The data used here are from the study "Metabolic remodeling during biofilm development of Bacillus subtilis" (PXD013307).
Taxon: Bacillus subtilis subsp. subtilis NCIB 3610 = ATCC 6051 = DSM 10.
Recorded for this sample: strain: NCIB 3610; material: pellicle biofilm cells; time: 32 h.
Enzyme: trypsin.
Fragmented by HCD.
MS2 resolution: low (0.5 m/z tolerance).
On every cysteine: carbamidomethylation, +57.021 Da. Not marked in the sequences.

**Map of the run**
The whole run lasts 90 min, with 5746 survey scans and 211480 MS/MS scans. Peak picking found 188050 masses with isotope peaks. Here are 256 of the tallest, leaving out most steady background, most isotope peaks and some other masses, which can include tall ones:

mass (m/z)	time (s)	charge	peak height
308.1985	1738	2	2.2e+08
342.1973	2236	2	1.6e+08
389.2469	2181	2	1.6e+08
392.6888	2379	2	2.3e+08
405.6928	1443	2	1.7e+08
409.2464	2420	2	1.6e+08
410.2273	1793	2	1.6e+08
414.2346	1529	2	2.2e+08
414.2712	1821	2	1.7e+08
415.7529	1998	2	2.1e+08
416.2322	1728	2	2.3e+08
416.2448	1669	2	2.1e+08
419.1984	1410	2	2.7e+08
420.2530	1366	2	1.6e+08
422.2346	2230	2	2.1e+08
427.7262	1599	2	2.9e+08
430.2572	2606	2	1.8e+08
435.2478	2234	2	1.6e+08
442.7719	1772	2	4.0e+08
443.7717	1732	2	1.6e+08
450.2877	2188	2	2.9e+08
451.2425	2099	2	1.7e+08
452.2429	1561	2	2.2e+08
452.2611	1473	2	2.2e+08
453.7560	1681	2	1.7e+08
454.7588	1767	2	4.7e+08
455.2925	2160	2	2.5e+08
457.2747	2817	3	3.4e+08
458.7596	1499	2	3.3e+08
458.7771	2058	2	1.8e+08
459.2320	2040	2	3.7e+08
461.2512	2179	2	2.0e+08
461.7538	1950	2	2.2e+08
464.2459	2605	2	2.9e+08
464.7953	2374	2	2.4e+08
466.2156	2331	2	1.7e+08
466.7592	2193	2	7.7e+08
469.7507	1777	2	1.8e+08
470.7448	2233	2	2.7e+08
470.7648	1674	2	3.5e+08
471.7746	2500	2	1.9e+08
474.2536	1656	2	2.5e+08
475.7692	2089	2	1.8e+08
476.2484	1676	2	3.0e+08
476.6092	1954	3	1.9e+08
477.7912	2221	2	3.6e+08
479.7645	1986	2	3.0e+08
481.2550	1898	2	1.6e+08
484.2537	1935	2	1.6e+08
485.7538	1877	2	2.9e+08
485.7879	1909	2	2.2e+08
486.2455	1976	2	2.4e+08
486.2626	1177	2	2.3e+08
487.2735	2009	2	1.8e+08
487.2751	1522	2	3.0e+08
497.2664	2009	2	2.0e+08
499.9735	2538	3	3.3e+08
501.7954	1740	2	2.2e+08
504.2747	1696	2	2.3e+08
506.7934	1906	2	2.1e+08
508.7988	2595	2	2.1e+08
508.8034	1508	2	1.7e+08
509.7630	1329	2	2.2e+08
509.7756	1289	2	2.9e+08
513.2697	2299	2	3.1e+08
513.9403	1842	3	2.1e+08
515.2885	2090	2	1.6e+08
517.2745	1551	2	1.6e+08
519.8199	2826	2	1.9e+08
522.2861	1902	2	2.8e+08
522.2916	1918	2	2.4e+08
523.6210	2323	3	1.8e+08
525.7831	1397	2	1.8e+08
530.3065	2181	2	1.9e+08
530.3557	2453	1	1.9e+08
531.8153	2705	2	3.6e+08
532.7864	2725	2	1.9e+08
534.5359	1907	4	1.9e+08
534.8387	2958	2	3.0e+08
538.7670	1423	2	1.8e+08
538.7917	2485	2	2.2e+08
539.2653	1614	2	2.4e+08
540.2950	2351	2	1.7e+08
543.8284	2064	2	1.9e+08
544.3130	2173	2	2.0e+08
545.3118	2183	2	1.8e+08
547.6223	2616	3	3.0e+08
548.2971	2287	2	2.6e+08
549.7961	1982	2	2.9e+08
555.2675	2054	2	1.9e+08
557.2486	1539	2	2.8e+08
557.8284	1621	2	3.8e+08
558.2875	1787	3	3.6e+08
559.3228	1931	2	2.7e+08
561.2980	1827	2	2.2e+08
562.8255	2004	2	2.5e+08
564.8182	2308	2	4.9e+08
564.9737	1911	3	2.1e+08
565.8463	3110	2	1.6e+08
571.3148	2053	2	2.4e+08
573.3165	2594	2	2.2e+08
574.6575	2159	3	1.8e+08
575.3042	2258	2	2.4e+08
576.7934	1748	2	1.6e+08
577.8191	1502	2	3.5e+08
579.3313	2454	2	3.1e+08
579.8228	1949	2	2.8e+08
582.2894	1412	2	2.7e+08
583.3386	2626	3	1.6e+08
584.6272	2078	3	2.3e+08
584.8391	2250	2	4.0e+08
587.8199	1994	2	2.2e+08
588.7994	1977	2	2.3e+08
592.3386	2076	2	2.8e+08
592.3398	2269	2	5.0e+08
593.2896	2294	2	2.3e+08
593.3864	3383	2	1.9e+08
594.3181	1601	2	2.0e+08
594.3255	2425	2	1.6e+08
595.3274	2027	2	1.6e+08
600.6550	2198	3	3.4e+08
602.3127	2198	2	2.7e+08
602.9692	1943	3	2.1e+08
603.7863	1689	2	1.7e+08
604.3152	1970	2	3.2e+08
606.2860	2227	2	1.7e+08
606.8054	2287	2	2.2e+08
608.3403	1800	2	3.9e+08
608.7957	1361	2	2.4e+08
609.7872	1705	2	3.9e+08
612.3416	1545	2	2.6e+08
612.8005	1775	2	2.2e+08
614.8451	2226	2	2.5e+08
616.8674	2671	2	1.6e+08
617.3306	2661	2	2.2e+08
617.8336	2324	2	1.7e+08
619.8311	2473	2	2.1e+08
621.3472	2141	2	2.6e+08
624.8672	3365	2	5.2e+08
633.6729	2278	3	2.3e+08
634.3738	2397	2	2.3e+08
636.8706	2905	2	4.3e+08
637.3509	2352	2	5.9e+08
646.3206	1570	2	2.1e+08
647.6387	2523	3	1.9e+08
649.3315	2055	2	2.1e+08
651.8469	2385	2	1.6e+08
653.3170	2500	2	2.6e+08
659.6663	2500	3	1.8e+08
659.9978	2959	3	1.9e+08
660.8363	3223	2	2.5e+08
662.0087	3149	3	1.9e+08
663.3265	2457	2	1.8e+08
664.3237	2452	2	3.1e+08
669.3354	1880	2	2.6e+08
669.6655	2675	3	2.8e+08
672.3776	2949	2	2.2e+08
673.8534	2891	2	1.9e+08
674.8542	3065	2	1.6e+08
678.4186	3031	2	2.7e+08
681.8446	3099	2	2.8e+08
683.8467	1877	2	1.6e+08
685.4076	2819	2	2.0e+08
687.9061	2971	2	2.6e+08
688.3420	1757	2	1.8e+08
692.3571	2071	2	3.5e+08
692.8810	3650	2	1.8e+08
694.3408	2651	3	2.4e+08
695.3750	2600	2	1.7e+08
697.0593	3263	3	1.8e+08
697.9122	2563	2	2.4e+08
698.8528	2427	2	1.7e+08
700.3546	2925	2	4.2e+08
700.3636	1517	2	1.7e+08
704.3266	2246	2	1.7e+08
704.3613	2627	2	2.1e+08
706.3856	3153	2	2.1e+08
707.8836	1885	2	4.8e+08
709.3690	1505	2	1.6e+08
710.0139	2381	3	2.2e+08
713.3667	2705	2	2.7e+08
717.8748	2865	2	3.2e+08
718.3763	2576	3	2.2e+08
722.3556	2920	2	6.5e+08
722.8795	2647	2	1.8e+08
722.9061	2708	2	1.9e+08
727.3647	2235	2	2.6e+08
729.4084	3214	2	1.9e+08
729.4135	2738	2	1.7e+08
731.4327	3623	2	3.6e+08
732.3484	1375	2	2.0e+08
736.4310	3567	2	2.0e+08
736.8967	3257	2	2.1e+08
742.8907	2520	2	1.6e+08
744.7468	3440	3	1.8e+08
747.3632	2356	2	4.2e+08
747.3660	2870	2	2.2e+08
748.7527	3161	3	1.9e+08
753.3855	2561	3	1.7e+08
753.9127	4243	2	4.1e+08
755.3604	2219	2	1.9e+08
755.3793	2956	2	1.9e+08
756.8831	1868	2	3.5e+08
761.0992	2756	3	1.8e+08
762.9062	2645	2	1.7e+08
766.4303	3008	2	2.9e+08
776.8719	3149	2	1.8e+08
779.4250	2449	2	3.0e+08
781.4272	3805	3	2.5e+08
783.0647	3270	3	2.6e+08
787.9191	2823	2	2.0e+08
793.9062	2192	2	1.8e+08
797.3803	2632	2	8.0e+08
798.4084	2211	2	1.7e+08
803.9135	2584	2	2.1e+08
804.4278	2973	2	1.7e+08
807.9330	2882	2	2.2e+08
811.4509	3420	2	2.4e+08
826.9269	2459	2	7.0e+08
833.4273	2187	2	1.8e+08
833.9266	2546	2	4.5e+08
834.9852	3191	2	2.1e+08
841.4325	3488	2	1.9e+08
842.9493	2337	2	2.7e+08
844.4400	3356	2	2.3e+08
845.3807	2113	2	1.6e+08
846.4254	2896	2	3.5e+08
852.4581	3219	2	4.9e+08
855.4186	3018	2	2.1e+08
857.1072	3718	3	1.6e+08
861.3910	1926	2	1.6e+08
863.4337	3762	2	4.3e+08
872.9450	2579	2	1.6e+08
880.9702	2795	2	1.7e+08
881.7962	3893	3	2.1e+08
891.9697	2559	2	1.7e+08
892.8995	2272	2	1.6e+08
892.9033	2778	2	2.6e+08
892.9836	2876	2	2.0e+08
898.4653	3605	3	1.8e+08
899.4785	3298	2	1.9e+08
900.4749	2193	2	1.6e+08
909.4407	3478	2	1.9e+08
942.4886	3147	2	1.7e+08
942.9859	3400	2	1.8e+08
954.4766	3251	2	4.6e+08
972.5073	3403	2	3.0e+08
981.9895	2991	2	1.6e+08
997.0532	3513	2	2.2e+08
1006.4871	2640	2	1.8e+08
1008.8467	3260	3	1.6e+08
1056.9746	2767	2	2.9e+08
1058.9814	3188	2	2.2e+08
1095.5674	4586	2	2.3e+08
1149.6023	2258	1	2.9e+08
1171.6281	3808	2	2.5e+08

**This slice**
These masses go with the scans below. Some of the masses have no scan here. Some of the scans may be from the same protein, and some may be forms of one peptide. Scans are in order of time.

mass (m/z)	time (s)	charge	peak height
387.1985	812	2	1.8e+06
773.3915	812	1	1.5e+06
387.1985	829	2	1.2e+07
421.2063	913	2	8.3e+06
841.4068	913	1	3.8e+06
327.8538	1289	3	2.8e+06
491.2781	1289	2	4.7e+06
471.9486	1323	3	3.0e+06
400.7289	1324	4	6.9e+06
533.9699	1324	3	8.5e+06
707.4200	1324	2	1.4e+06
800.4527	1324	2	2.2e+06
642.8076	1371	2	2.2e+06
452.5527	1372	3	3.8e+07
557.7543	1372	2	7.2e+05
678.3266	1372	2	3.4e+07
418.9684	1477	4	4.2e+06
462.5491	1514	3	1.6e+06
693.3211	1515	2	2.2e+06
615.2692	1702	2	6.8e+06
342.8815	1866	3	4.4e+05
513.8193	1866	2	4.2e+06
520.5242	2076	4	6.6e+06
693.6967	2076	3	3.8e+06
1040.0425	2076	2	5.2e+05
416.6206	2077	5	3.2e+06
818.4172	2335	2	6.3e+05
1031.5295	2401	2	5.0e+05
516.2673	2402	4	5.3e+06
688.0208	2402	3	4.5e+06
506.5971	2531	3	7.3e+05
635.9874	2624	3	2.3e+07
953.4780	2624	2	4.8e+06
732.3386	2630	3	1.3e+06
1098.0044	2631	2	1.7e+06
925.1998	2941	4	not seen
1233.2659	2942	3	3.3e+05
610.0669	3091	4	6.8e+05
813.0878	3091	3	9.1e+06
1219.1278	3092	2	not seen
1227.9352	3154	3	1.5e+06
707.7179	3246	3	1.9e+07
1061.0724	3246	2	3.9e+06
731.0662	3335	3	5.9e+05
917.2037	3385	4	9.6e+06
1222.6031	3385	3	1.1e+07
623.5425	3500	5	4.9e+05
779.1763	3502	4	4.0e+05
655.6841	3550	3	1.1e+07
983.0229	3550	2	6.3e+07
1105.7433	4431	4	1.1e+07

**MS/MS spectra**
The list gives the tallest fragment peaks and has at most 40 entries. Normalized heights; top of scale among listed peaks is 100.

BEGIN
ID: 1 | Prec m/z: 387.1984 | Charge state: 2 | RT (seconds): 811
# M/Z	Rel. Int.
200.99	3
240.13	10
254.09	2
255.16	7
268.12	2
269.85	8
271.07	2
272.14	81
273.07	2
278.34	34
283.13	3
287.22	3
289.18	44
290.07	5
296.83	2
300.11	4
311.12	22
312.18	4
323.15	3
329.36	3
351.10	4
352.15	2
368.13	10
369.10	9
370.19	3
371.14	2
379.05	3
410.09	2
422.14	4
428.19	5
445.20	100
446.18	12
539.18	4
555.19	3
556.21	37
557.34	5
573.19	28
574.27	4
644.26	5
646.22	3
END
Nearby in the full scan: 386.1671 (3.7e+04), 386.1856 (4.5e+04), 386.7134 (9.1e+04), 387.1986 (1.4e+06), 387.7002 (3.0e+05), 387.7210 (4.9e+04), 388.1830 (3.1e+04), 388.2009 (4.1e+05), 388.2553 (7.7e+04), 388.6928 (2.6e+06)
Annotation: b2 (200.99); y2 (289.18); b3-H2O (311.12); b4-H2O (368.13); y4-NH3 (428.19); y4 (445.20); y4 13C (446.18); y5 (573.19); y5 13C (574.27); y6 (644.26)
Proposed peptide: EAQGVNR
Conf.: strong, 95%
Alternatives: none found
Protein: Protein AroA(G) (aroA, P39912)

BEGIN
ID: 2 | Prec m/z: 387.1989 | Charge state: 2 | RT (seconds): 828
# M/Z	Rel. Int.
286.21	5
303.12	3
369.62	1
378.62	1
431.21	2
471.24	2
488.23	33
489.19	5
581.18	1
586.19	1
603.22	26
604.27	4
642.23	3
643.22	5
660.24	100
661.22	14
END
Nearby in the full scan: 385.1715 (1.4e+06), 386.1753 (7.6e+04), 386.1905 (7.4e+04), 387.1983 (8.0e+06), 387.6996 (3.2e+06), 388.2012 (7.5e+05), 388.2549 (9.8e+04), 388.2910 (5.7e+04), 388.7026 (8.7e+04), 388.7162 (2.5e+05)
Annotation: y2 (303.12); y3 (431.21); y4 (488.23); y4 13C (489.19); y5 (603.22); y5 13C (604.27); y6-H2O (642.23); y6-NH3 (643.22); y6 (660.24); y6 13C (661.22)
Proposed peptide: IGDGQQR
Conf.: very strong, 99%
Alternatives: none found
Protein: Protein AroA(G) (aroA, P39912)

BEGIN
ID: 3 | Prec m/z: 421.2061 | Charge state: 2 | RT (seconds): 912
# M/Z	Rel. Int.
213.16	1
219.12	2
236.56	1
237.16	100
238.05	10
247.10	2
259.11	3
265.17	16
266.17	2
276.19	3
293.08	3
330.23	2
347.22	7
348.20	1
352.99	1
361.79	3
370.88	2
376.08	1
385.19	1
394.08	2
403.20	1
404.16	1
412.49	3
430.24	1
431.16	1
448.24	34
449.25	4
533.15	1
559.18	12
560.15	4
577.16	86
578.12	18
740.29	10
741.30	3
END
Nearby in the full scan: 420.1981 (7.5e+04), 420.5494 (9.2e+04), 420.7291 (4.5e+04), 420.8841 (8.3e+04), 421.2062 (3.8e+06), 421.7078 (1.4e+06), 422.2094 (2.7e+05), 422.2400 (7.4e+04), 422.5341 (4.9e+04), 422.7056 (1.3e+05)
Annotation: a2 (237.16); y2-NH3 (259.11); b2 (265.17); y2 (276.19); y3 (347.22); y6-H2O++ (361.79); y4 (448.24); y4 13C (449.25); y5-H2O (559.18); y5-H2O 13C (560.15); y5 (577.16); y5 13C (578.12); y6 (740.29); y6 13C (741.30)
Proposed peptide: TYETATR
Conf.: very strong, 99%
Alternatives: none found
Protein: Protein AroA(G) (aroA, P39912)

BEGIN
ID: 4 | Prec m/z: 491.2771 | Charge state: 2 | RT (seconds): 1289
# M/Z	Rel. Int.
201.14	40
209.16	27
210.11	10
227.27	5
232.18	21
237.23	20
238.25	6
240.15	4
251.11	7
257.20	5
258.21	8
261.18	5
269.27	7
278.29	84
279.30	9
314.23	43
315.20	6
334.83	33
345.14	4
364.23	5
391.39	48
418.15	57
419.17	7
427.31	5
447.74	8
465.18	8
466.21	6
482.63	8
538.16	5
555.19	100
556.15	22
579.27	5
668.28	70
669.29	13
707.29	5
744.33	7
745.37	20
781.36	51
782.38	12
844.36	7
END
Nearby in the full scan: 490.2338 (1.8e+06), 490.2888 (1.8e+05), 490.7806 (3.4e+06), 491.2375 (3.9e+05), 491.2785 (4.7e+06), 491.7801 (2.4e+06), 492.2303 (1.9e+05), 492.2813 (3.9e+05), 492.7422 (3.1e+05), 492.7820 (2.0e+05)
Annotation: b2 (201.14); y2 (232.18); y5++ (278.29); b3 (314.23); y6++ (334.83); y7++ (391.39); y4 (418.15); y4 13C (419.17); b4 (427.31); y8++ (447.74); y5-NH3 (538.16); y5 (555.19); y5 13C (556.15); y6 (668.28); y6 13C (669.29); y7 (781.36); y7 13C (782.38)
Proposed peptide: SIIIHGEGR
Conf.: very strong, 99%
Alternatives: none found
Protein: Probable enoyl-CoA hydratase (fadB, P94549)

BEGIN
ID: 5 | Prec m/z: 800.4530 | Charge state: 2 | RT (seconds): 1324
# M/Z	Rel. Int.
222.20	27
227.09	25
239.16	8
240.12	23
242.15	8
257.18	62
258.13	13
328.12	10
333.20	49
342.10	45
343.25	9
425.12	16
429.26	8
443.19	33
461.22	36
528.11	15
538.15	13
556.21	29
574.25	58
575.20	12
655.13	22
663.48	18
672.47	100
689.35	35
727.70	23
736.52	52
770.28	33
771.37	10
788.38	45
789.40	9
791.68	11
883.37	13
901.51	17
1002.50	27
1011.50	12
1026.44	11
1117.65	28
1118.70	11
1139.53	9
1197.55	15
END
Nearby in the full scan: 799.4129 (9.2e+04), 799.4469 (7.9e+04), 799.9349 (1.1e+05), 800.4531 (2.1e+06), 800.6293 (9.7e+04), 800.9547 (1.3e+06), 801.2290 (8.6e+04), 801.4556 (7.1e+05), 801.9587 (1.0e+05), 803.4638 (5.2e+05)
Annotation: b2-H2O (239.16); b2-NH3 (240.12); b4++ (242.15); b2 (257.18); y3 (333.20); y4-H2O (443.19); y4 (461.22); y5 (574.25); y5 13C (575.20); y12++ (672.47); y6 (689.35); y13++ (736.52); y7 (788.38); y7 13C (789.40); precursor-H2O++ (791.68); y8 (901.51); y9 (1002.50); b9 (1026.44); y10 (1117.65); y10 13C (1118.70); b10 (1139.53)
Proposed peptide: KKPEDTIVDIKGEK
Conf.: very strong, 99%
Alternatives: none found
Protein: Protein AroA(G) (aroA, P39912)

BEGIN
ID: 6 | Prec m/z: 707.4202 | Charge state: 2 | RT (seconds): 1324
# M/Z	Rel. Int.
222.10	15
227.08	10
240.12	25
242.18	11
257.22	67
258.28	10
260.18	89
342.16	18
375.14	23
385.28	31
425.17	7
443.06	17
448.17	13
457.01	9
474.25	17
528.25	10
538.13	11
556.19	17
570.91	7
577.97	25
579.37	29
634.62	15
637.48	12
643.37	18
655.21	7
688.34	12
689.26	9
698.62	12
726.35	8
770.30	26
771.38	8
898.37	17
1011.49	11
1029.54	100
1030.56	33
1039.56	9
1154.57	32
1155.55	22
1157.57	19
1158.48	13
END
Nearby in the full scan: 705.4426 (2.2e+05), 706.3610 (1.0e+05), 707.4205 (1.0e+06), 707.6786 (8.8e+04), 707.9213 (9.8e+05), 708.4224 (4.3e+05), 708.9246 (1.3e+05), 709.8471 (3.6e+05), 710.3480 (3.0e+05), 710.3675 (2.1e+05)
Annotation: b2-NH3 (240.12); y2-H2O (242.18); b2 (257.22); y2 (260.18); y3 (375.14); b3 (385.28); y4 (474.25); b10++ (577.97); y10++ (579.37); y11++ (643.37); y6 (688.34); precursor-H2O++ (698.62); b6 (726.35); y9-H2O (1011.49); y9 (1029.54); y9 13C (1030.56); b9 (1039.56); b10 (1154.57); b10 13C (1155.55); y10 (1157.57); y10 13C (1158.48)
Proposed peptide: KKKPEDTIVDIK
Conf.: very strong, 99%
Alternatives: none found
Protein: Protein AroA(G) (aroA, P39912)

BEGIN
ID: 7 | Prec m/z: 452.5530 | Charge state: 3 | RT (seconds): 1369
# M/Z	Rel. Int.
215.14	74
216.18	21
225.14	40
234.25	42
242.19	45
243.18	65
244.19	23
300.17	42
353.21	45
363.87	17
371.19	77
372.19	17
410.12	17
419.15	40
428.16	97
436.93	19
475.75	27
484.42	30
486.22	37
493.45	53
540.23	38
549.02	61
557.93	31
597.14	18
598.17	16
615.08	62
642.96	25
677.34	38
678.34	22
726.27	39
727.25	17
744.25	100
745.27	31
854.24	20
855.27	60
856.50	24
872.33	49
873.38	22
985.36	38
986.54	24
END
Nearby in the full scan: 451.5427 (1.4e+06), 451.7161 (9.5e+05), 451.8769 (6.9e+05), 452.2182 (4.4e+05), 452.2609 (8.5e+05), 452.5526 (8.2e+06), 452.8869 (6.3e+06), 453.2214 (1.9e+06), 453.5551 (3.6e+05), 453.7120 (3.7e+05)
Annotation: y2 (234.25); b3 (242.19); b4-H2O or y3-H2O (353.21); y6-H2O++ (363.87); y3 or b4 (371.19); y10+++ (410.12); y7++ (436.93); y4 (486.22); y8++ or b9++ (493.45); y9++ (557.93); y5-H2O or b11-NH3++ (597.14); y5 (615.08); y11++ (642.96); y6 (744.25); y6 13C (745.27); y7 (872.33); y7 13C (873.38); y8 or b9 (985.36)
Proposed peptide: AGLELQEEDHSK
Conf.: very strong, 99%
Alternatives: none found
Protein: Protein AroA(G) (aroA, P39912)

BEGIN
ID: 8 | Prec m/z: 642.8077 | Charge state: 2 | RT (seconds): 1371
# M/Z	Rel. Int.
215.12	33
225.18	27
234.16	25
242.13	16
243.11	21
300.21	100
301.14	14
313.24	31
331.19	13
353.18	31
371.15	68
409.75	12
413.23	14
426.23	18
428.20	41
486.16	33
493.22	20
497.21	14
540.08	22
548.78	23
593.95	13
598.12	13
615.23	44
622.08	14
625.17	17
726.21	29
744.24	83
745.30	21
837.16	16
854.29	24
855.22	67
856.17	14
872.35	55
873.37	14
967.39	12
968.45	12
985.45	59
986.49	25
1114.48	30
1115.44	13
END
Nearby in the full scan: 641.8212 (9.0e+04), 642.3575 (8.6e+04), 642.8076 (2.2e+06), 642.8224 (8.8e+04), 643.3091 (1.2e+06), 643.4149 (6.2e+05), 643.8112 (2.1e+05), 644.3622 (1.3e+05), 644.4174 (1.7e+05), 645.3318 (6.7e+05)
Against scan 7, the neutral mass is about 71.04 Da lighter. The two peak together, so the shorter may have broken off the longer in the ion source. The peaks in common include that scan's y2, y4, y5, y6 and y7.
Annotation: y2 (234.16); b3 (300.21); y3-H2O (353.18); y3 (371.15); b4 (413.23); y4 (486.16); y8++ (493.22); y9-H2O++ (548.78); y5 (615.23); y6-H2O (726.21); y6 (744.24); y6 13C (745.30); y7-H2O (854.29); y7 (872.35); y7 13C (873.37); y8-H2O (967.39); y8-NH3 (968.45); y8 (985.45); y8 13C (986.49); y9 (1114.48); y9 13C (1115.44)
Proposed peptide: GLELQEEDHSK
Conf.: very strong, 99%
Alternatives: none found
Protein: Protein AroA(G) (aroA, P39912)

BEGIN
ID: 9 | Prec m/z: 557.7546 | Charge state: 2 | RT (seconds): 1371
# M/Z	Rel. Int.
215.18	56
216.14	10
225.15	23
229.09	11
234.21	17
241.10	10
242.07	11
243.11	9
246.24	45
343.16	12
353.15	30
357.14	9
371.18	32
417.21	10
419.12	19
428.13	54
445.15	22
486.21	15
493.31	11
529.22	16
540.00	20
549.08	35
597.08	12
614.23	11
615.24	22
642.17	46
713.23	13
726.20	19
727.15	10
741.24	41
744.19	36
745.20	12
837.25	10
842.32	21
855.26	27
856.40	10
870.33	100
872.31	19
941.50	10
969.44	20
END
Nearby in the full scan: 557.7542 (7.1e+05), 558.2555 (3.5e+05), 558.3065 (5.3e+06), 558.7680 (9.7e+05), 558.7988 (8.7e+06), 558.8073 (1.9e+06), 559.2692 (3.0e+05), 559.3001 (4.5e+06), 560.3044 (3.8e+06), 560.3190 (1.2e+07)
Against scan 8, this peptide measures about 170.11 Da lighter. The two peak together, so the shorter may have broken off the longer in the ion source. Shared peaks include that scan's y2, y4, y5, y6, y7 and y8++. Moved by the same mass: scan 8's b4 to 243.11 (b2 here).
Annotation: a2 (215.18); b2-H2O (225.15); y2 (234.21); b2 (243.11); a3 (343.16); b3-H2O or y3-H2O (353.15); y3 or b3 (371.18); y4 (486.21); y8++ (493.31); precursor-H2O++ (549.08); y5 (615.24); b6-H2O or y6-H2O (726.20); y6 (744.19); y6 13C (745.20); y7 (872.31)
Proposed peptide: ELQEEDHSK
Conf.: very strong, 99%
Alternatives: none found
Protein: Protein AroA(G) (aroA, P39912)

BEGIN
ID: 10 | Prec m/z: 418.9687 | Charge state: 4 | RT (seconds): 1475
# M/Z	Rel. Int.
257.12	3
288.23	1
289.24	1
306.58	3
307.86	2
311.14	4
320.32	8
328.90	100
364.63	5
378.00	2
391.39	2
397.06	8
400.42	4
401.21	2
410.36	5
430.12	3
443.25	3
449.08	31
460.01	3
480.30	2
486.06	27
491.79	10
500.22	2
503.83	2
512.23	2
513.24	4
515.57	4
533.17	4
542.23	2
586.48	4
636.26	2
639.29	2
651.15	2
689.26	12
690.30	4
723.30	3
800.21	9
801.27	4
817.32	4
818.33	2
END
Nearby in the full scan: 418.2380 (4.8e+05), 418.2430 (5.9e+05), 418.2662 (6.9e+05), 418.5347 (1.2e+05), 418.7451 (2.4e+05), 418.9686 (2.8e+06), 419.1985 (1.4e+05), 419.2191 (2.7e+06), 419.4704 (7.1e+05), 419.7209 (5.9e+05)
Annotation: b3-H2O (311.14); y5++ or b3 (328.90); y9+++ (397.06); y11+++ (449.08); y12-NH3+++ or y12-H2O+++ (486.06); y12+++ (491.79)
Proposed peptide: EAQGVNRFDPVRER
Conf.: weak, 45%
Alternatives: none of these [weak, 55%]
Protein: Protein AroA(G) (aroA, P39912), if the peptide is right

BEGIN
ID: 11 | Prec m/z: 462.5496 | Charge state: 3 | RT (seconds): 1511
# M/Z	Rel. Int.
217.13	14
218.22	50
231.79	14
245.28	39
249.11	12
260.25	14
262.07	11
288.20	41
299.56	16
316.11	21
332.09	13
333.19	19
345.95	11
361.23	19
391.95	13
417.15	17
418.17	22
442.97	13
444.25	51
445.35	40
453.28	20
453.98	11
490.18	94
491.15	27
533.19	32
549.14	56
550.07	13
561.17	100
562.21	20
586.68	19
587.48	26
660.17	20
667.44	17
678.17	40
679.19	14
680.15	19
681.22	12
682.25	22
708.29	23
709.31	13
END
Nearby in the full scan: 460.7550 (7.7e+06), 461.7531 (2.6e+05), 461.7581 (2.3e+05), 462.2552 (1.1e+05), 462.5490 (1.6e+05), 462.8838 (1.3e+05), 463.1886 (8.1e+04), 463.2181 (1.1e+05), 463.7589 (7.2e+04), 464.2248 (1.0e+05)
Annotation: y2 (218.22); y4++ (231.79); y3-NH3 (316.11); y3 or a3 (333.19); b3 (361.23); b4 (490.18); b4 13C (491.15); y5 (549.14); y5 13C (550.07); b5 (561.17); b5 13C (562.21); y6 (678.17); y6 13C (679.19); b6 (708.29); b6 13C (709.31)
Proposed peptide: RFGEAFESEDAK
Conf.: very strong, 99%
Alternatives: none found
Protein: Probable enoyl-CoA hydratase (fadB, P94549)

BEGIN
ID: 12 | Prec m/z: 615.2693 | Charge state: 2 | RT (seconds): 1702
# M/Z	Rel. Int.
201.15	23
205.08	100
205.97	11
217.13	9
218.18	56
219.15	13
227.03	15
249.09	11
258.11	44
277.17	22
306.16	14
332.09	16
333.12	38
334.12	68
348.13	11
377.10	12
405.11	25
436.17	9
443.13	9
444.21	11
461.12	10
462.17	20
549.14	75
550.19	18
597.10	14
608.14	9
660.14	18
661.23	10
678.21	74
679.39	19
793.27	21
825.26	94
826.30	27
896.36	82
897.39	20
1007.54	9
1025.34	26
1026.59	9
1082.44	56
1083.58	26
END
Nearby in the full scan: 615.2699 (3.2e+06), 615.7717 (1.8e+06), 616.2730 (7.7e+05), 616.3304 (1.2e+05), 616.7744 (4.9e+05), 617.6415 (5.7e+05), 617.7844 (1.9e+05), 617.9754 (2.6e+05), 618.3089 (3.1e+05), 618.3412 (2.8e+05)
Against scan 11, this peptide measures about 156.10 Da lighter. The peaks in common include scan 11's y2, y5 and y6. Shifted by that mass: scan 11's b3 to 205.08 (b2 here), b4 to 334.12 (b3 here), b5 to 405.11 (b4 here).
Annotation: y2-NH3 (201.15); b2 (205.08); y2 (218.18); a3 (306.16); y3 (333.12); b3 (334.12); a4 (377.10); b4 (405.11); y4-H2O (444.21); y4 (462.17); y5 (549.14); y5 13C (550.19); y6 (678.21); y6 13C (679.39); y7 (825.26); y7 13C (826.30); y8 (896.36); y9 (1025.34); y10 (1082.44); y10 13C (1083.58)
Proposed peptide: FGEAFESEDAK
Conf.: very strong, 99%
Alternatives: none found
Protein: Probable enoyl-CoA hydratase (fadB, P94549)

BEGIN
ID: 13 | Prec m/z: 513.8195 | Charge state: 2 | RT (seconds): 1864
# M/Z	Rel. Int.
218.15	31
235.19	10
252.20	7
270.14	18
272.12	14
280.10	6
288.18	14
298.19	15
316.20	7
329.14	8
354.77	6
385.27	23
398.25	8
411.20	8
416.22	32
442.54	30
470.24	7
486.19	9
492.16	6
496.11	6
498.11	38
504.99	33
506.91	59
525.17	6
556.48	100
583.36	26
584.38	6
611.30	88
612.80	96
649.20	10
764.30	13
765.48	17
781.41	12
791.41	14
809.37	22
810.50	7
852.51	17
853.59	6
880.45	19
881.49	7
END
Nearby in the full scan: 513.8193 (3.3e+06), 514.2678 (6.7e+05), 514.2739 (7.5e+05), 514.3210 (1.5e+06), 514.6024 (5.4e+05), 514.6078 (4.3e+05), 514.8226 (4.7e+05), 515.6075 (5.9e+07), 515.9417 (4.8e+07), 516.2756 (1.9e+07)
Annotation: y2 (218.15); b2 (272.12); b6++ (354.77); b3 (385.27); y4-H2O (398.25); y4 (416.22); a4 (470.24); precursor-H2O++ (504.99); a5 (583.36); b5 (611.30); a7 (781.41); b7-H2O (791.41); b7 (809.37); b7 13C (810.50); y8-H2O or a8 (852.51); b8 (880.45); b8 13C (881.49)
Proposed peptide: RDLLLPTAK
Conf.: very strong, 99%
Alternatives: none found
Protein: Protein AroA(G) (aroA, P39912)

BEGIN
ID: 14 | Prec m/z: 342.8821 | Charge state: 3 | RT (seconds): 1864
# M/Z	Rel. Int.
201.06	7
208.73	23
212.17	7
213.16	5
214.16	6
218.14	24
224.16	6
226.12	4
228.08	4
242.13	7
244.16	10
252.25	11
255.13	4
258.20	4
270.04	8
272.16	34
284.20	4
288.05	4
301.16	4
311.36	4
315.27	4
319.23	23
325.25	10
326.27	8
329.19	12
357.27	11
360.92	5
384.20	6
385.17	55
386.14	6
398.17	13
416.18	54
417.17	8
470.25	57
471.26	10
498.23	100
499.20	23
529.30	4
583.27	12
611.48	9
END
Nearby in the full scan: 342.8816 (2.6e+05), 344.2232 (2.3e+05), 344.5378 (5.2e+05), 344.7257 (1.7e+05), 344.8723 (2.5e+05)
The same neutral mass as scan 13, in a different charge state and at about the same time. The peaks in common include scan 13's b2, b3, b5, y2 and y4.
Annotation: y4++ (208.73); y2 (218.14); a2 (244.16); b2-NH3 (255.13); b2 (272.16); y3-H2O (301.16); y3 (319.23); a3 (357.27); b3 (385.17); b3 13C (386.14); y4 (416.18); y4 13C (417.17); b4 (498.23); b4 13C (499.20); y5 (529.30); b5 (611.48)
Proposed peptide: RDLLLPTAK
Conf.: very strong, 99%
Alternatives: none found
Protein: Protein AroA(G) (aroA, P39912)

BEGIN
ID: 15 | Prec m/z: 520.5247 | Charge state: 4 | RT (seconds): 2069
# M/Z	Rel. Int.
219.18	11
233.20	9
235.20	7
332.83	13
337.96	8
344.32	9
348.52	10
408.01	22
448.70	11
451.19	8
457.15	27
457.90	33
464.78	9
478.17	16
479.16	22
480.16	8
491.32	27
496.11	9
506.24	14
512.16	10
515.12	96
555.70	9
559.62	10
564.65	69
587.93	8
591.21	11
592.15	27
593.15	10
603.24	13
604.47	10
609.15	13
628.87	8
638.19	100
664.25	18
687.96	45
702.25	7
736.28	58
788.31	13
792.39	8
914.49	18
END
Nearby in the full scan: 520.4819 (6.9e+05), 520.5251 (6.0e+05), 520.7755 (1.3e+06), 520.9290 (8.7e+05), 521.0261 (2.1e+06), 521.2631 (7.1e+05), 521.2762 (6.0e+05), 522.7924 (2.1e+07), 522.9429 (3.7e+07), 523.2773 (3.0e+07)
Annotation: y7++ (408.01); b4-H2O (478.17); b4-NH3 (479.16); b4-NH3 13C (480.16); y13+++ (491.32); b4 (496.11); y9++ (515.12); y10++ (564.65); b5-H2O (591.21); b5 (609.15); y11++ (638.19); y13++ (736.28); b7-NH3 (788.31); y14++ (792.39)
Proposed peptide: QETHLPVFVDVTHSTGRR
Conf.: strong, 90%
Alternatives: none found
Protein: Protein AroA(G) (aroA, P39912)

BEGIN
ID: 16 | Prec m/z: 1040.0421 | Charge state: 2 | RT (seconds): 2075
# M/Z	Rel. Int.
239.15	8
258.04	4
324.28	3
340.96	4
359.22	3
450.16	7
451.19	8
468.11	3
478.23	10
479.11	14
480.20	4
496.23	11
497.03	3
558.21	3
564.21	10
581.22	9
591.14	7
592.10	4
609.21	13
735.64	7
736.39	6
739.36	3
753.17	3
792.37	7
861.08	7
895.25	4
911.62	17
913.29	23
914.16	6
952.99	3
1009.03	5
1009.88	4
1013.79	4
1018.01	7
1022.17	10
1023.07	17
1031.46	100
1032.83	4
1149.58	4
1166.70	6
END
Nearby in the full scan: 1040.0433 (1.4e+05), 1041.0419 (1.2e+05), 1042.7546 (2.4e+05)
Same neutral mass as scan 15, at another charge and at about the same time. The peaks in common include that scan's b4, b5, y10++ and y14++.
Annotation: b2 (258.04); b3 (359.22); a4 (468.11); b4-H2O (478.23); b4-NH3 (479.11); b4-NH3 13C (480.20); b4 (496.23); b4 13C (497.03); y5-H2O (558.21); y10++ (564.21); a5 (581.22); b5-H2O (591.14); b5 (609.21); y14++ (792.37); y15++ (861.08); y16++ (911.62); y8 (913.29); y8 13C (914.16); precursor-H2O++ (1031.46); b10-NH3 (1149.58); b10 (1166.70)
Proposed peptide: QETHLPVFVDVTHSTGRR
Conf.: strong, 90%
Alternatives: none found
Protein: Protein AroA(G) (aroA, P39912)

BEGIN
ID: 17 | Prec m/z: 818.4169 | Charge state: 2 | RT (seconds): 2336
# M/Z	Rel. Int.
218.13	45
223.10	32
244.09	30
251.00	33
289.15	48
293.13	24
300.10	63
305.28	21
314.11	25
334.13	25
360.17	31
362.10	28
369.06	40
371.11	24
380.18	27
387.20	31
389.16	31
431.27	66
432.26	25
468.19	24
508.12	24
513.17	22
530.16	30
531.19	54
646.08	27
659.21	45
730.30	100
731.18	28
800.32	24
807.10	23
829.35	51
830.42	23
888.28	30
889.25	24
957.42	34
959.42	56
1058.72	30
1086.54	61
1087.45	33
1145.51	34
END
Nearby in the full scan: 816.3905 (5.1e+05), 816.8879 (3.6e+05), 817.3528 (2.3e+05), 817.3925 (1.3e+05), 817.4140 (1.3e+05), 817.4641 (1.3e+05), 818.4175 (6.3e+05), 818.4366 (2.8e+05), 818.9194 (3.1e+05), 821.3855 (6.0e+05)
Annotation: y2 (218.13); y3 (289.15); b3 (300.10); y4 (360.17); b4-H2O (369.06); b4 (387.20); y5 (431.27); y5 13C (432.26); y6-NH3 (513.17); y6 (530.16); y7 (659.21); y8 (730.30); y8 13C (731.18); b7 (807.10); y9 (829.35); y9 13C (830.42); b8-H2O (888.28); y10 (957.42); b9-H2O (959.42); y11 (1086.54); y11 13C (1087.45)
Proposed peptide: AVESYEQVAEVAAAAK
Conf.: very strong, 99%
Alternatives: none found
Protein: Protein AroA(G) (aroA, P39912)

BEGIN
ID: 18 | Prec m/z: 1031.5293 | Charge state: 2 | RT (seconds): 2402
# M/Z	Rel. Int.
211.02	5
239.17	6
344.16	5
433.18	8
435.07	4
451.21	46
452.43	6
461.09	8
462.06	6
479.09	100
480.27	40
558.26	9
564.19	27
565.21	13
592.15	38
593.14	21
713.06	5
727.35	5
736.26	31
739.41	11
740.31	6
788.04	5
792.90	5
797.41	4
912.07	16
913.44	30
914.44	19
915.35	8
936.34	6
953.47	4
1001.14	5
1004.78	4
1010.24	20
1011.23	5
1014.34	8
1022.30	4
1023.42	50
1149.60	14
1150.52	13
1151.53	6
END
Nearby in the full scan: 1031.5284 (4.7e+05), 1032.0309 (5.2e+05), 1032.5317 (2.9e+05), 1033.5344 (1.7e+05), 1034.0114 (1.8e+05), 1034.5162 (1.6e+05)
Relative to scan 16, the neutral mass is about 17.03 Da lighter. Recurring here: scan 16's y8. Moved by the same mass: that scan's b4 to 479.09, b5 to 592.15, b10 to 1149.60.
Annotation: a4 (451.21); b4-H2O (461.09); b4 (479.09); b4 13C (480.27); y5-H2O (558.26); a5 or y10++ (564.19); b5 (592.15); y13++ (736.26); y7-NH3 (797.41); y8 (913.44); y8 13C (914.44); precursor-NH3++ (1023.42); b10 (1149.60); b10 13C (1150.52)
Proposed peptide: [Gln->pyro-Glu]-QETHLPVFVDVTHSTGRR
Conf.: strong, 90%
Alternatives: none found
Protein: Protein AroA(G) (aroA, P39912)

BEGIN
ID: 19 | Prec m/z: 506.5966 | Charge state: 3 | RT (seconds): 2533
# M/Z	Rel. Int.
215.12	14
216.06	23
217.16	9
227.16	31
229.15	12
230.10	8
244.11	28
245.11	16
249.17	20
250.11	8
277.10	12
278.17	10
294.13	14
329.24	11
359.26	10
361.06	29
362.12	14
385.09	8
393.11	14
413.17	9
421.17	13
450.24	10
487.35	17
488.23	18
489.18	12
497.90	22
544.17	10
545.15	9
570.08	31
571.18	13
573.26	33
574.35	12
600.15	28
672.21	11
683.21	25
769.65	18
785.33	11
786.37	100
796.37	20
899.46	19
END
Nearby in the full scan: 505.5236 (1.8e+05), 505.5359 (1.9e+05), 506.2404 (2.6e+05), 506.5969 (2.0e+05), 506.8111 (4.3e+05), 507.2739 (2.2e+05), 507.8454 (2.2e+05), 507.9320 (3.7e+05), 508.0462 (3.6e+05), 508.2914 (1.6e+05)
Annotation: y2 (294.13); y6++ (393.11); b4-H2O (413.17); y8++ (487.35); y4 or y9++ (544.17); y5 (672.21); y6 (785.33)
Proposed peptide: GPFENSTIQHIFK
Conf.: moderate, 80%
Alternatives: none of these [very weak, 20%]
Protein: Protein AroA(G) (aroA, P39912), if the peptide is right

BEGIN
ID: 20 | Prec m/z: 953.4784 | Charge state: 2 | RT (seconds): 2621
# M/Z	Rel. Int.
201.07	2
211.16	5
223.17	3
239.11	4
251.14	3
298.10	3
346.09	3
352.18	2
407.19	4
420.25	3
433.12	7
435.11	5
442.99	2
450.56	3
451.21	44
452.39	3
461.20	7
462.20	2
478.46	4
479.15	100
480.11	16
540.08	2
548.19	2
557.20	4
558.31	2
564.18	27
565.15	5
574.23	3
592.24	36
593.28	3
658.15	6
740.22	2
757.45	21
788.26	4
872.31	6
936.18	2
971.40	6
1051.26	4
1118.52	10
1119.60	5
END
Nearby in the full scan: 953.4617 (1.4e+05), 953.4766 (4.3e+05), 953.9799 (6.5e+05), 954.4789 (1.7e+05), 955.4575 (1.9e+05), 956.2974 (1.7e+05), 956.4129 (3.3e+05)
Compared with scan 18, the neutral mass is about 156.10 Da lighter. The peaks in common include scan 18's b4 and b5. Shifted by that mass: that scan's y8 to 757.45 (y7 here).
Annotation: y4 (420.25); a4 (451.21); b4-H2O (461.20); b4 (479.15); b4 13C (480.11); y5 (557.20); y5 13C (558.31); a5 (564.18); b5-H2O (574.23); b5 (592.24); b5 13C (593.28); y7-NH3 (740.22); y7 (757.45); b7 (788.26); y8 (872.31); y9 (971.40); y10 (1118.52); y10 13C (1119.60)
Proposed peptide: [Gln->pyro-Glu]-QETHLPVFVDVTHSTGR
Conf.: very strong, 99%
Alternatives: none found
Protein: Protein AroA(G) (aroA, P39912)

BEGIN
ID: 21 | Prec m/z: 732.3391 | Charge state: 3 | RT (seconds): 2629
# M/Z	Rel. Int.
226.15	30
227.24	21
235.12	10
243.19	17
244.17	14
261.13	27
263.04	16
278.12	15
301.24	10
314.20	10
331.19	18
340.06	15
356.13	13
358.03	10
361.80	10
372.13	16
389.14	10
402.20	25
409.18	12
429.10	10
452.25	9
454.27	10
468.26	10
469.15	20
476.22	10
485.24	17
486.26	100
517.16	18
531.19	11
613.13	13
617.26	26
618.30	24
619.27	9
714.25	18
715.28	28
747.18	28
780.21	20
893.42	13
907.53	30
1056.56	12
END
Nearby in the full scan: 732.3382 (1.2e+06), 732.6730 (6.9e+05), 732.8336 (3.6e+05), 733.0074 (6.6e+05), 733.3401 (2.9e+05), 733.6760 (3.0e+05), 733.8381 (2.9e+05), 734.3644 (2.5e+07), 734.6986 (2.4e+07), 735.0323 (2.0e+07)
Annotation: y3-NH3 (314.20); y3 (331.19); b3 (356.13); y4 (402.20); y8++ (454.27); b4 (485.24); y5 (517.16); y8 (907.53)
Proposed peptide: ILEELSSCLDQCETDAGVR
Conf.: very strong, 99%
Alternatives: none found
Protein: Probable enoyl-CoA hydratase (fadB, P94549)

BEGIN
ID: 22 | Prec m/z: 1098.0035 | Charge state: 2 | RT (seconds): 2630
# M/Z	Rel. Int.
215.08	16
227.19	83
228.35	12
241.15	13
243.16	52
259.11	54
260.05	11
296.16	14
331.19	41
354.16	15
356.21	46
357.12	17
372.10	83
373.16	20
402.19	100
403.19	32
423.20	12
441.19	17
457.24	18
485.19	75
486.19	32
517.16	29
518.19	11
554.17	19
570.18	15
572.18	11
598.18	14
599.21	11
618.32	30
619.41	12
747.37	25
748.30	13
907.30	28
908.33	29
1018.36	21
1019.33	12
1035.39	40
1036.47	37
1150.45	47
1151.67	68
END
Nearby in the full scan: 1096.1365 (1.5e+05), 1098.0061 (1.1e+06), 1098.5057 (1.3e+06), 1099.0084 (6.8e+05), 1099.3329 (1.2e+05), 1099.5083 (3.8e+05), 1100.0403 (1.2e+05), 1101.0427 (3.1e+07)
Same neutral mass as scan 21, in a different charge state and at about the same time. Recurring here: that scan's b3, b4, y3, y4, y5 and y8.
Annotation: b2 (227.19); y3 (331.19); b3 (356.21); y4 (402.19); y4 13C (403.19); a4 (457.24); b4 (485.19); b4 13C (486.19); y5 (517.16); y5 13C (518.19); b5 (598.18); y6 (618.32); y6 13C (619.41); y7 (747.37); y7 13C (748.30); y8 (907.30); y9-NH3 (1018.36); y9-NH3 13C (1019.33); y9 (1035.39); y10 (1150.45)
Proposed peptide: ILEELSSCLDQCETDAGVR
Conf.: very strong, 99%
Alternatives: none found
Protein: Probable enoyl-CoA hydratase (fadB, P94549)

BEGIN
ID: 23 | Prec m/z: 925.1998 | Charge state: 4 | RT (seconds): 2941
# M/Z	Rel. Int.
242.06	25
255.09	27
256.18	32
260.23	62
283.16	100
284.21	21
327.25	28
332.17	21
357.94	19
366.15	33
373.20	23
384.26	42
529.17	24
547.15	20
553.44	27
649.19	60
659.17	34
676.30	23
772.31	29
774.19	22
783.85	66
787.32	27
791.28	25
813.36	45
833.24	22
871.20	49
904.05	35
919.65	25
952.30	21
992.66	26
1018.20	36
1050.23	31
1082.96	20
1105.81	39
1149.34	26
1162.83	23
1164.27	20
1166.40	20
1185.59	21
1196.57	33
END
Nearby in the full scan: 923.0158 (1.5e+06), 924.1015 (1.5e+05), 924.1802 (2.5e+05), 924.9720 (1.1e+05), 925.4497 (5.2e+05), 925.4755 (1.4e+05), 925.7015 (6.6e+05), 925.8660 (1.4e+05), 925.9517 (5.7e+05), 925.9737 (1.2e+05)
Annotation: b3 (256.18); b4 (327.25); y5 (649.19); y7 (833.24); b25++ (1196.57)
Proposed peptide: AALAIGADGVM[Oxidation]AEVHPDPSVALSDSAQQM[Oxidation]AIPEFEK
Conf.: weak, 60%
Alternatives: none of these [weak, 40%]
Protein: Protein AroA(G) (aroA, P39912), if the peptide is right

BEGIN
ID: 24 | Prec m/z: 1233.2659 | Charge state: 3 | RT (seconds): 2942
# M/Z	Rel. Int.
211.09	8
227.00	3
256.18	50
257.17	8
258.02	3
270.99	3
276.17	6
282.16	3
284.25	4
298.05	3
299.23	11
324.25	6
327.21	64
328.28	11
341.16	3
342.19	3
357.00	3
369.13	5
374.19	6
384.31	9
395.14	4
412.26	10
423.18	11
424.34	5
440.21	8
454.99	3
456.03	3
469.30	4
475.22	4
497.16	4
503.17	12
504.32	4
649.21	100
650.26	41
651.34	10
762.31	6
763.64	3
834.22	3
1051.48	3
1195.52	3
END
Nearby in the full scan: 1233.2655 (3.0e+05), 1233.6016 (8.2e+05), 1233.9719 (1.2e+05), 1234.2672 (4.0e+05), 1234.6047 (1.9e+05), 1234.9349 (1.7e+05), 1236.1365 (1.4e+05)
Annotation: b3 (256.18); y2 (276.17); a4 (299.23); b4 (327.21); a5 (412.26); y3 (423.18); b5 (440.21); a6 (469.30); b6 (497.16); y5 (649.21); y5 13C (650.26); y6 (762.31); b22++ (1051.48)
Proposed peptide: AALAIGADGVM[Oxidation]AEVHPDPSVALSDSAQQM[Oxidation]AIPEFEK
Conf.: strong, 90%
Alternatives: none found
Protein: Protein AroA(G) (aroA, P39912)

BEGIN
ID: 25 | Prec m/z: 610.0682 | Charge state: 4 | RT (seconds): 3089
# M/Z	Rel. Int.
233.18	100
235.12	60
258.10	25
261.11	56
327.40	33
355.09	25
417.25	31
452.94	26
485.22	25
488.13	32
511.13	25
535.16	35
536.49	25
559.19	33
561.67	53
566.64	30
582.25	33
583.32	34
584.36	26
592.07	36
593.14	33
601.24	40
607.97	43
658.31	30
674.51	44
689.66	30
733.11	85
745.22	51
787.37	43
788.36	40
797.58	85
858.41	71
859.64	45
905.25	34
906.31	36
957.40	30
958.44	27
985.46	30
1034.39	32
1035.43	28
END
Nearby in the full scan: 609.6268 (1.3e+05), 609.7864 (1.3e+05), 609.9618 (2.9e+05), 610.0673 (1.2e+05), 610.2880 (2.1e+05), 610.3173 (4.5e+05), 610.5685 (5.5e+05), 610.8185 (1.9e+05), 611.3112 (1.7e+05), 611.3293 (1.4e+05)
Annotation: a2 (233.18); y2-NH3 (258.10); b2 (261.11); y4 or b4 (417.25); y5 (488.13); y6 (559.19); y12++ (607.97); y7 (658.31); y13++ (689.66); y14++ (733.11); b7 (745.22); y8 (787.37); y15++ (797.58); y9 (858.41); y10 (957.40)
Proposed peptide: FIVGPCAVESYEQVAEVAAAAKK
Conf.: very strong, 99%
Alternatives: none found
Protein: Protein AroA(G) (aroA, P39912)

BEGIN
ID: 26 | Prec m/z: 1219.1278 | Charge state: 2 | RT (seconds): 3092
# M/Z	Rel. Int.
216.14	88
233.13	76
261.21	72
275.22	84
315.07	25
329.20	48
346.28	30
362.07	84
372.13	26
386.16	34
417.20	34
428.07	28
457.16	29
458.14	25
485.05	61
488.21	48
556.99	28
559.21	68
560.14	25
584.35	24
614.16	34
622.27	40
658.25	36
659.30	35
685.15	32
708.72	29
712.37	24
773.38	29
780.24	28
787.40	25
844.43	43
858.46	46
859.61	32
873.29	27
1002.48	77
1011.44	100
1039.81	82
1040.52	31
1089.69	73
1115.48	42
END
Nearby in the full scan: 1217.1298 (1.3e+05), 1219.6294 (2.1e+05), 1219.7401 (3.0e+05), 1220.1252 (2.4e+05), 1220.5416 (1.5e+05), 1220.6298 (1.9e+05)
Same neutral mass as scan 25, at another charge and at about the same time. Shared peaks include that scan's b2, y5, y6, y7, y8 and y9.
Annotation: a2 (233.13); b2 (261.21); y2 (275.22); y3 (346.28); y4 or b4 (417.20); y5 (488.21); y6 (559.21); y6 13C (560.14); y7 (658.25); y8 (787.40); b8 (844.43); y9 (858.46); y9 13C (859.61); y20++ (1039.81)
Proposed peptide: FIVGPCAVESYEQVAEVAAAAKK
Conf.: very strong, 99%
Alternatives: none found
Protein: Protein AroA(G) (aroA, P39912)

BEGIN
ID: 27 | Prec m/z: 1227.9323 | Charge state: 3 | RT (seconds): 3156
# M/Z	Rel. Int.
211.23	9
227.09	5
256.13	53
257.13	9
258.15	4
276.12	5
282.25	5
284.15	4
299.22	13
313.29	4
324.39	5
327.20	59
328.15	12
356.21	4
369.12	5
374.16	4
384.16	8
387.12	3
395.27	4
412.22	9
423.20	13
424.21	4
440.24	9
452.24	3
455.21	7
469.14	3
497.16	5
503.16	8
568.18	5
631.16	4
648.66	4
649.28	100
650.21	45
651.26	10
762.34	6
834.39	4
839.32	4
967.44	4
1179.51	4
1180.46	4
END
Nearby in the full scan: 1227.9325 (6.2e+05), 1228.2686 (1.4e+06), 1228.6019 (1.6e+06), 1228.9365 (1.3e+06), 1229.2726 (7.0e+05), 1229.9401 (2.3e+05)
Relative to scan 24, the neutral mass is about 16.00 Da lighter. Shared peaks include scan 24's b3, b4, b5, b6, y2, y3, y5 and y6.
Annotation: b3 (256.13); y2 (276.12); a4 (299.22); b4 (327.20); a5 (412.22); y3 (423.20); y3 13C (424.21); b5 (440.24); b6 (497.16); b7 (568.18); y5 (649.28); y5 13C (650.21); y6 (762.34); b10 (839.32)
Proposed peptide: AALAIGADGVMAEVHPDPSVALSDSAQQM[Oxidation]AIPEFEK
Conf.: weak, 55%
Alternatives: AALAIGADGVM[Oxidation]AEVHPDPSVALSDSAQQMAIPEFEK [very weak, 35%]
Localization is not certain.
Protein: Protein AroA(G) (aroA, P39912)

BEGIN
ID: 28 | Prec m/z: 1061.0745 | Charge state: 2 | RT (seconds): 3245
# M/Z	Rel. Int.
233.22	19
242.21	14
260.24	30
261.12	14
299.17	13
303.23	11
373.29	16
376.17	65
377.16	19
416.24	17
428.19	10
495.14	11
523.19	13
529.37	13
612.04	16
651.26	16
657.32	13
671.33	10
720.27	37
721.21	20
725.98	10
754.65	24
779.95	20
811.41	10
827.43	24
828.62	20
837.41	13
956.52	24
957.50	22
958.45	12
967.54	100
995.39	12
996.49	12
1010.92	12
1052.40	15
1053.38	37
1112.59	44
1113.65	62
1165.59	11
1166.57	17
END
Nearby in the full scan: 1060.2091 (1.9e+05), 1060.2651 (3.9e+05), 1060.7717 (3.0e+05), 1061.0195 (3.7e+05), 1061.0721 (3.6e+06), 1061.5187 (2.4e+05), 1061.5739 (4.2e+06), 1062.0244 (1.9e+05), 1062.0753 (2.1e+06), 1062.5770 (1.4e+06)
Annotation: y2 (303.23); y3 (416.24); y4 (529.37); y5 (657.32); a7 (811.41); y7 (827.43); y8 (956.52); y10 (1112.59); b11 (1165.59)
Proposed peptide: TSPYDFQGLGVEGLQILKR
Conf.: very strong, 99%
Alternatives: none found
Protein: Protein AroA(G) (aroA, P39912)

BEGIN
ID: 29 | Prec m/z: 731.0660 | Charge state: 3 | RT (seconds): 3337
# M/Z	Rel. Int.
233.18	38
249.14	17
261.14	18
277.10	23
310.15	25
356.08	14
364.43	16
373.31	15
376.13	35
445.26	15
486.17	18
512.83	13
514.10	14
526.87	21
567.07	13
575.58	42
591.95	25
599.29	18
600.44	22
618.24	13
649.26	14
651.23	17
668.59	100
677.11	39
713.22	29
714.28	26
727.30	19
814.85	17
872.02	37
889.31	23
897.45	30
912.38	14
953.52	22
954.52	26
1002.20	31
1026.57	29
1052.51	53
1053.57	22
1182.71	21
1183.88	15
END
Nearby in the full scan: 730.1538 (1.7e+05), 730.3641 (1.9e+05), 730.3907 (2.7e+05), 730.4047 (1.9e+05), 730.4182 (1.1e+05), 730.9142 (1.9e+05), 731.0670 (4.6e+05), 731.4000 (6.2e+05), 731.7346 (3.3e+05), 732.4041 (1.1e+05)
Annotation: nothing assigned
Proposed peptide: no peptide assigned

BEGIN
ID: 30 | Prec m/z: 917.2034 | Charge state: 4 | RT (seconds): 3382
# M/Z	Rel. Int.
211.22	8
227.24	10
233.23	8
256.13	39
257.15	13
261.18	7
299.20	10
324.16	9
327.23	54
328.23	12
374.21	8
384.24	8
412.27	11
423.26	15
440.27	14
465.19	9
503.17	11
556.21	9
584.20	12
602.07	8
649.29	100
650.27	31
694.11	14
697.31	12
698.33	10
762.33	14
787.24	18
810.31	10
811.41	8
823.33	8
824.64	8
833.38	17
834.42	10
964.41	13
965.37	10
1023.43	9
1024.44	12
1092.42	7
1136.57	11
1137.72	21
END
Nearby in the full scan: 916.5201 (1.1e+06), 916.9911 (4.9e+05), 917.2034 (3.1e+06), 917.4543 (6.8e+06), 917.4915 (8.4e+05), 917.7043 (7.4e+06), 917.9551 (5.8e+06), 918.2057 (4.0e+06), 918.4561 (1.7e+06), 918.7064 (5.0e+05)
Compared with scan 24, this peptide measures about 31.99 Da lighter. Shared peaks include scan 24's b3, b4, b5, y3, y5 and y6.
Annotation: b3 (256.13); a4 (299.20); b4 (327.23); a5 (412.27); y3 (423.26); b5 (440.27); y5 (649.29); y5 13C (650.27); y6 (762.33); y7 (833.38); y7 13C (834.42); y8 (964.41); y8 13C (965.37); b12-H2O (1023.43); y19++ (1024.44); y9 (1092.42); y33+++ (1137.72)
Proposed peptide: AALAIGADGVMAEVHPDPSVALSDSAQQMAIPEFEK
Conf.: strong, 90%
Alternatives: none found
Protein: Protein AroA(G) (aroA, P39912)

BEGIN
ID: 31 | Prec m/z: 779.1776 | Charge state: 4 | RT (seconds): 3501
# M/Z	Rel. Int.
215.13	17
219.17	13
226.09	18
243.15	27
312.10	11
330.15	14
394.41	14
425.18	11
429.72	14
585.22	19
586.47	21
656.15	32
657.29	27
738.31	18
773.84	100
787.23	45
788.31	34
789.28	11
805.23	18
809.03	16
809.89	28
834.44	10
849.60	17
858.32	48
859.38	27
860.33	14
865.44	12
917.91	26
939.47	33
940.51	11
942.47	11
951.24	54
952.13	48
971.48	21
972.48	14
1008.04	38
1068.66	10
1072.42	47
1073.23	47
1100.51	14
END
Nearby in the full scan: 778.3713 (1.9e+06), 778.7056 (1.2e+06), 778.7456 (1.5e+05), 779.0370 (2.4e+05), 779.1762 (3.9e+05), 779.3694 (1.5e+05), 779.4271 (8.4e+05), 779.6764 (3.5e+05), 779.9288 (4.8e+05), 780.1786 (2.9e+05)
Annotation: a2 (215.13); b2 (243.15); b3-H2O (312.10); b3 (330.15); y6++ (394.41); y3 (425.18); y7++ (429.72); y4 (585.22); y5 (656.15); b14++ (738.31); b15++ (773.84); y6 (787.23); b16++ (809.03); y7 (858.32); y7 13C (859.38); b17++ (865.44); y18++ (917.91); b20++ (951.24); y8 (971.48); y8 13C (972.48); b21++ (1008.04); a10 (1068.66); b22++ (1072.42); y9 (1100.51)
Proposed peptide: IESFPKPIIAAIHGAALGGGLELAMACHIR
Conf.: very strong, 99%
Alternatives: none found
Protein: Probable enoyl-CoA hydratase (fadB, P94549)

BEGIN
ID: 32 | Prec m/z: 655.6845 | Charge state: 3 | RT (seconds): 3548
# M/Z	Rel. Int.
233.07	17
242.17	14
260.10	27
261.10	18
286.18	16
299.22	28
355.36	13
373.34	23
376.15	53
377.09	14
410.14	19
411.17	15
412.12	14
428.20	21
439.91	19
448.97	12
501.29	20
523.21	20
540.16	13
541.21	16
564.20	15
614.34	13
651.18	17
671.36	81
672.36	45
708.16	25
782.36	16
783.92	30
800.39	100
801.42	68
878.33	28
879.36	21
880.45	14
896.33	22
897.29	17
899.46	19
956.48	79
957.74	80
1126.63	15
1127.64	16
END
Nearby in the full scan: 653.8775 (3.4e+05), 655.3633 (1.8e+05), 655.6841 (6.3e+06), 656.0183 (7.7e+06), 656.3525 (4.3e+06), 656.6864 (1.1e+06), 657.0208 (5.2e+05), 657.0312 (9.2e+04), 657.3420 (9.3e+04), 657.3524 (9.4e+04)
Compared with scan 28, this peptide measures about 156.10 Da lighter. Shifted by that mass: scan 28's y3 to 260.10 (y2 here), y4 to 373.34 (y3 here), y5 to 501.29 (y4 here), y7 to 671.36 (y6 here), y8 to 800.39 (y7 here).
Annotation: y2 (260.10); b3 (286.18); y3 (373.34); y4 (501.29); b5 (564.20); y5 (614.34); y6 (671.36); y6 13C (672.36); y7-H2O (782.36); y7 (800.39); b8-H2O (878.33); b8 (896.33); y8 (899.46); y9 (956.48); y11 (1126.63)
Proposed peptide: TSPYDFQGLGVEGLQILK
Conf.: very strong, 99%
Alternatives: none found
Protein: Protein AroA(G) (aroA, P39912)

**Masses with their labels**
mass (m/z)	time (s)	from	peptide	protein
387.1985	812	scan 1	EAQGVNR	aroA
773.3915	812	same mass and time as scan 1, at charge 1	EAQGVNR	aroA
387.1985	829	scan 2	IGDGQQR	aroA
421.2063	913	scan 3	TYETATR	aroA
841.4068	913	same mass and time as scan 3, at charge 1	TYETATR	aroA
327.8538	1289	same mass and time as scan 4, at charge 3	SIIIHGEGR	fadB
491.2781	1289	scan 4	SIIIHGEGR	fadB
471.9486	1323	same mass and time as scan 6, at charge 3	KKKPEDTIVDIK	aroA
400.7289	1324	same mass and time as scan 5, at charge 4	KKPEDTIVDIKGEK	aroA
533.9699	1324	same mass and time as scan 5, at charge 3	KKPEDTIVDIKGEK	aroA
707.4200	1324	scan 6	KKKPEDTIVDIK	aroA
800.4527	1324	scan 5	KKPEDTIVDIKGEK	aroA
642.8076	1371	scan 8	GLELQEEDHSK	aroA
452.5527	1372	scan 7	AGLELQEEDHSK	aroA
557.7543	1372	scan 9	ELQEEDHSK	aroA
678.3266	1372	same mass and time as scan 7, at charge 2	AGLELQEEDHSK	aroA
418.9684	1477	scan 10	EAQGVNRFDPVRER (only a guess)	aroA, if the peptide is right
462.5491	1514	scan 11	RFGEAFESEDAK	fadB
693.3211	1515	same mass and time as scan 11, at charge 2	RFGEAFESEDAK	fadB
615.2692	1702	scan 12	FGEAFESEDAK	fadB
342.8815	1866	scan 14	RDLLLPTAK	aroA
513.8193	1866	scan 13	RDLLLPTAK	aroA
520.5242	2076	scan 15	QETHLPVFVDVTHSTGRR	aroA
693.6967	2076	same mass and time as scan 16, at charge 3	QETHLPVFVDVTHSTGRR	aroA
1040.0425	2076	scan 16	QETHLPVFVDVTHSTGRR	aroA
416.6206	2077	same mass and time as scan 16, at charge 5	QETHLPVFVDVTHSTGRR	aroA
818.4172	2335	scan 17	AVESYEQVAEVAAAAK	aroA
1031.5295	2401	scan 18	[Gln->pyro-Glu]-QETHLPVFVDVTHSTGRR	aroA
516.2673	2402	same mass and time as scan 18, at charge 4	[Gln->pyro-Glu]-QETHLPVFVDVTHSTGRR	aroA
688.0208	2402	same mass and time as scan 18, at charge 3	[Gln->pyro-Glu]-QETHLPVFVDVTHSTGRR	aroA
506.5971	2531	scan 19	GPFENSTIQHIFK (uncertain)	aroA, if the peptide is right
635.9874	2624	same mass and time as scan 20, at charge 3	[Gln->pyro-Glu]-QETHLPVFVDVTHSTGR	aroA
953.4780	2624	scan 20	[Gln->pyro-Glu]-QETHLPVFVDVTHSTGR	aroA
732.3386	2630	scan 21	ILEELSSCLDQCETDAGVR	fadB
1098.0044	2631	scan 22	ILEELSSCLDQCETDAGVR	fadB
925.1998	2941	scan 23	AALAIGADGVM[Oxidation]AEVHPDPSVALSDSAQQM[Oxidation]AIPEFEK (uncertain)	aroA, if the peptide is right
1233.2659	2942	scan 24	AALAIGADGVM[Oxidation]AEVHPDPSVALSDSAQQM[Oxidation]AIPEFEK	aroA
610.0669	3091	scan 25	FIVGPCAVESYEQVAEVAAAAKK	aroA
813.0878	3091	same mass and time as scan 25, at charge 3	FIVGPCAVESYEQVAEVAAAAKK	aroA
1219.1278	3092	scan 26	FIVGPCAVESYEQVAEVAAAAKK	aroA
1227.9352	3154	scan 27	AALAIGADGVMAEVHPDPSVALSDSAQQM[Oxidation]AIPEFEK (site uncertain)	aroA
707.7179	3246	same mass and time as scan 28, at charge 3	TSPYDFQGLGVEGLQILKR	aroA
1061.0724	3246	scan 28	TSPYDFQGLGVEGLQILKR	aroA
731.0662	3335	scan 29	unknown	-
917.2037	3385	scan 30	AALAIGADGVMAEVHPDPSVALSDSAQQMAIPEFEK	aroA
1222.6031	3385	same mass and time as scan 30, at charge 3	AALAIGADGVMAEVHPDPSVALSDSAQQMAIPEFEK	aroA
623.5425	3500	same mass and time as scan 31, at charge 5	IESFPKPIIAAIHGAALGGGLELAMACHIR	fadB
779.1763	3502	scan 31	IESFPKPIIAAIHGAALGGGLELAMACHIR	fadB
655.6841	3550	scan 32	TSPYDFQGLGVEGLQILK	aroA
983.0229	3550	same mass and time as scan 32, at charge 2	TSPYDFQGLGVEGLQILK	aroA
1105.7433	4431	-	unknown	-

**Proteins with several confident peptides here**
- Scans 1, 2, 3, 5, 6, 7, 8, 9, 13, 14, 15, 16, 17, 18, 20, 24, 25, 26, 27, 28, 30 and 32: 16 peptides of Protein AroA(G) (aroA, P39912). These scans cover residues 39-45, 81-92, 99-143, 158-176, 265-271 and 284-345 of its 358 residues. Scans 10, 19 and 23 may belong here too.
- Scans 4, 11, 12, 21, 22 and 31: 5 peptides of Probable enoyl-CoA hydratase (fadB, P94549). These scans cover residues 29-56, 90-119 and 230-241 of its 258 residues.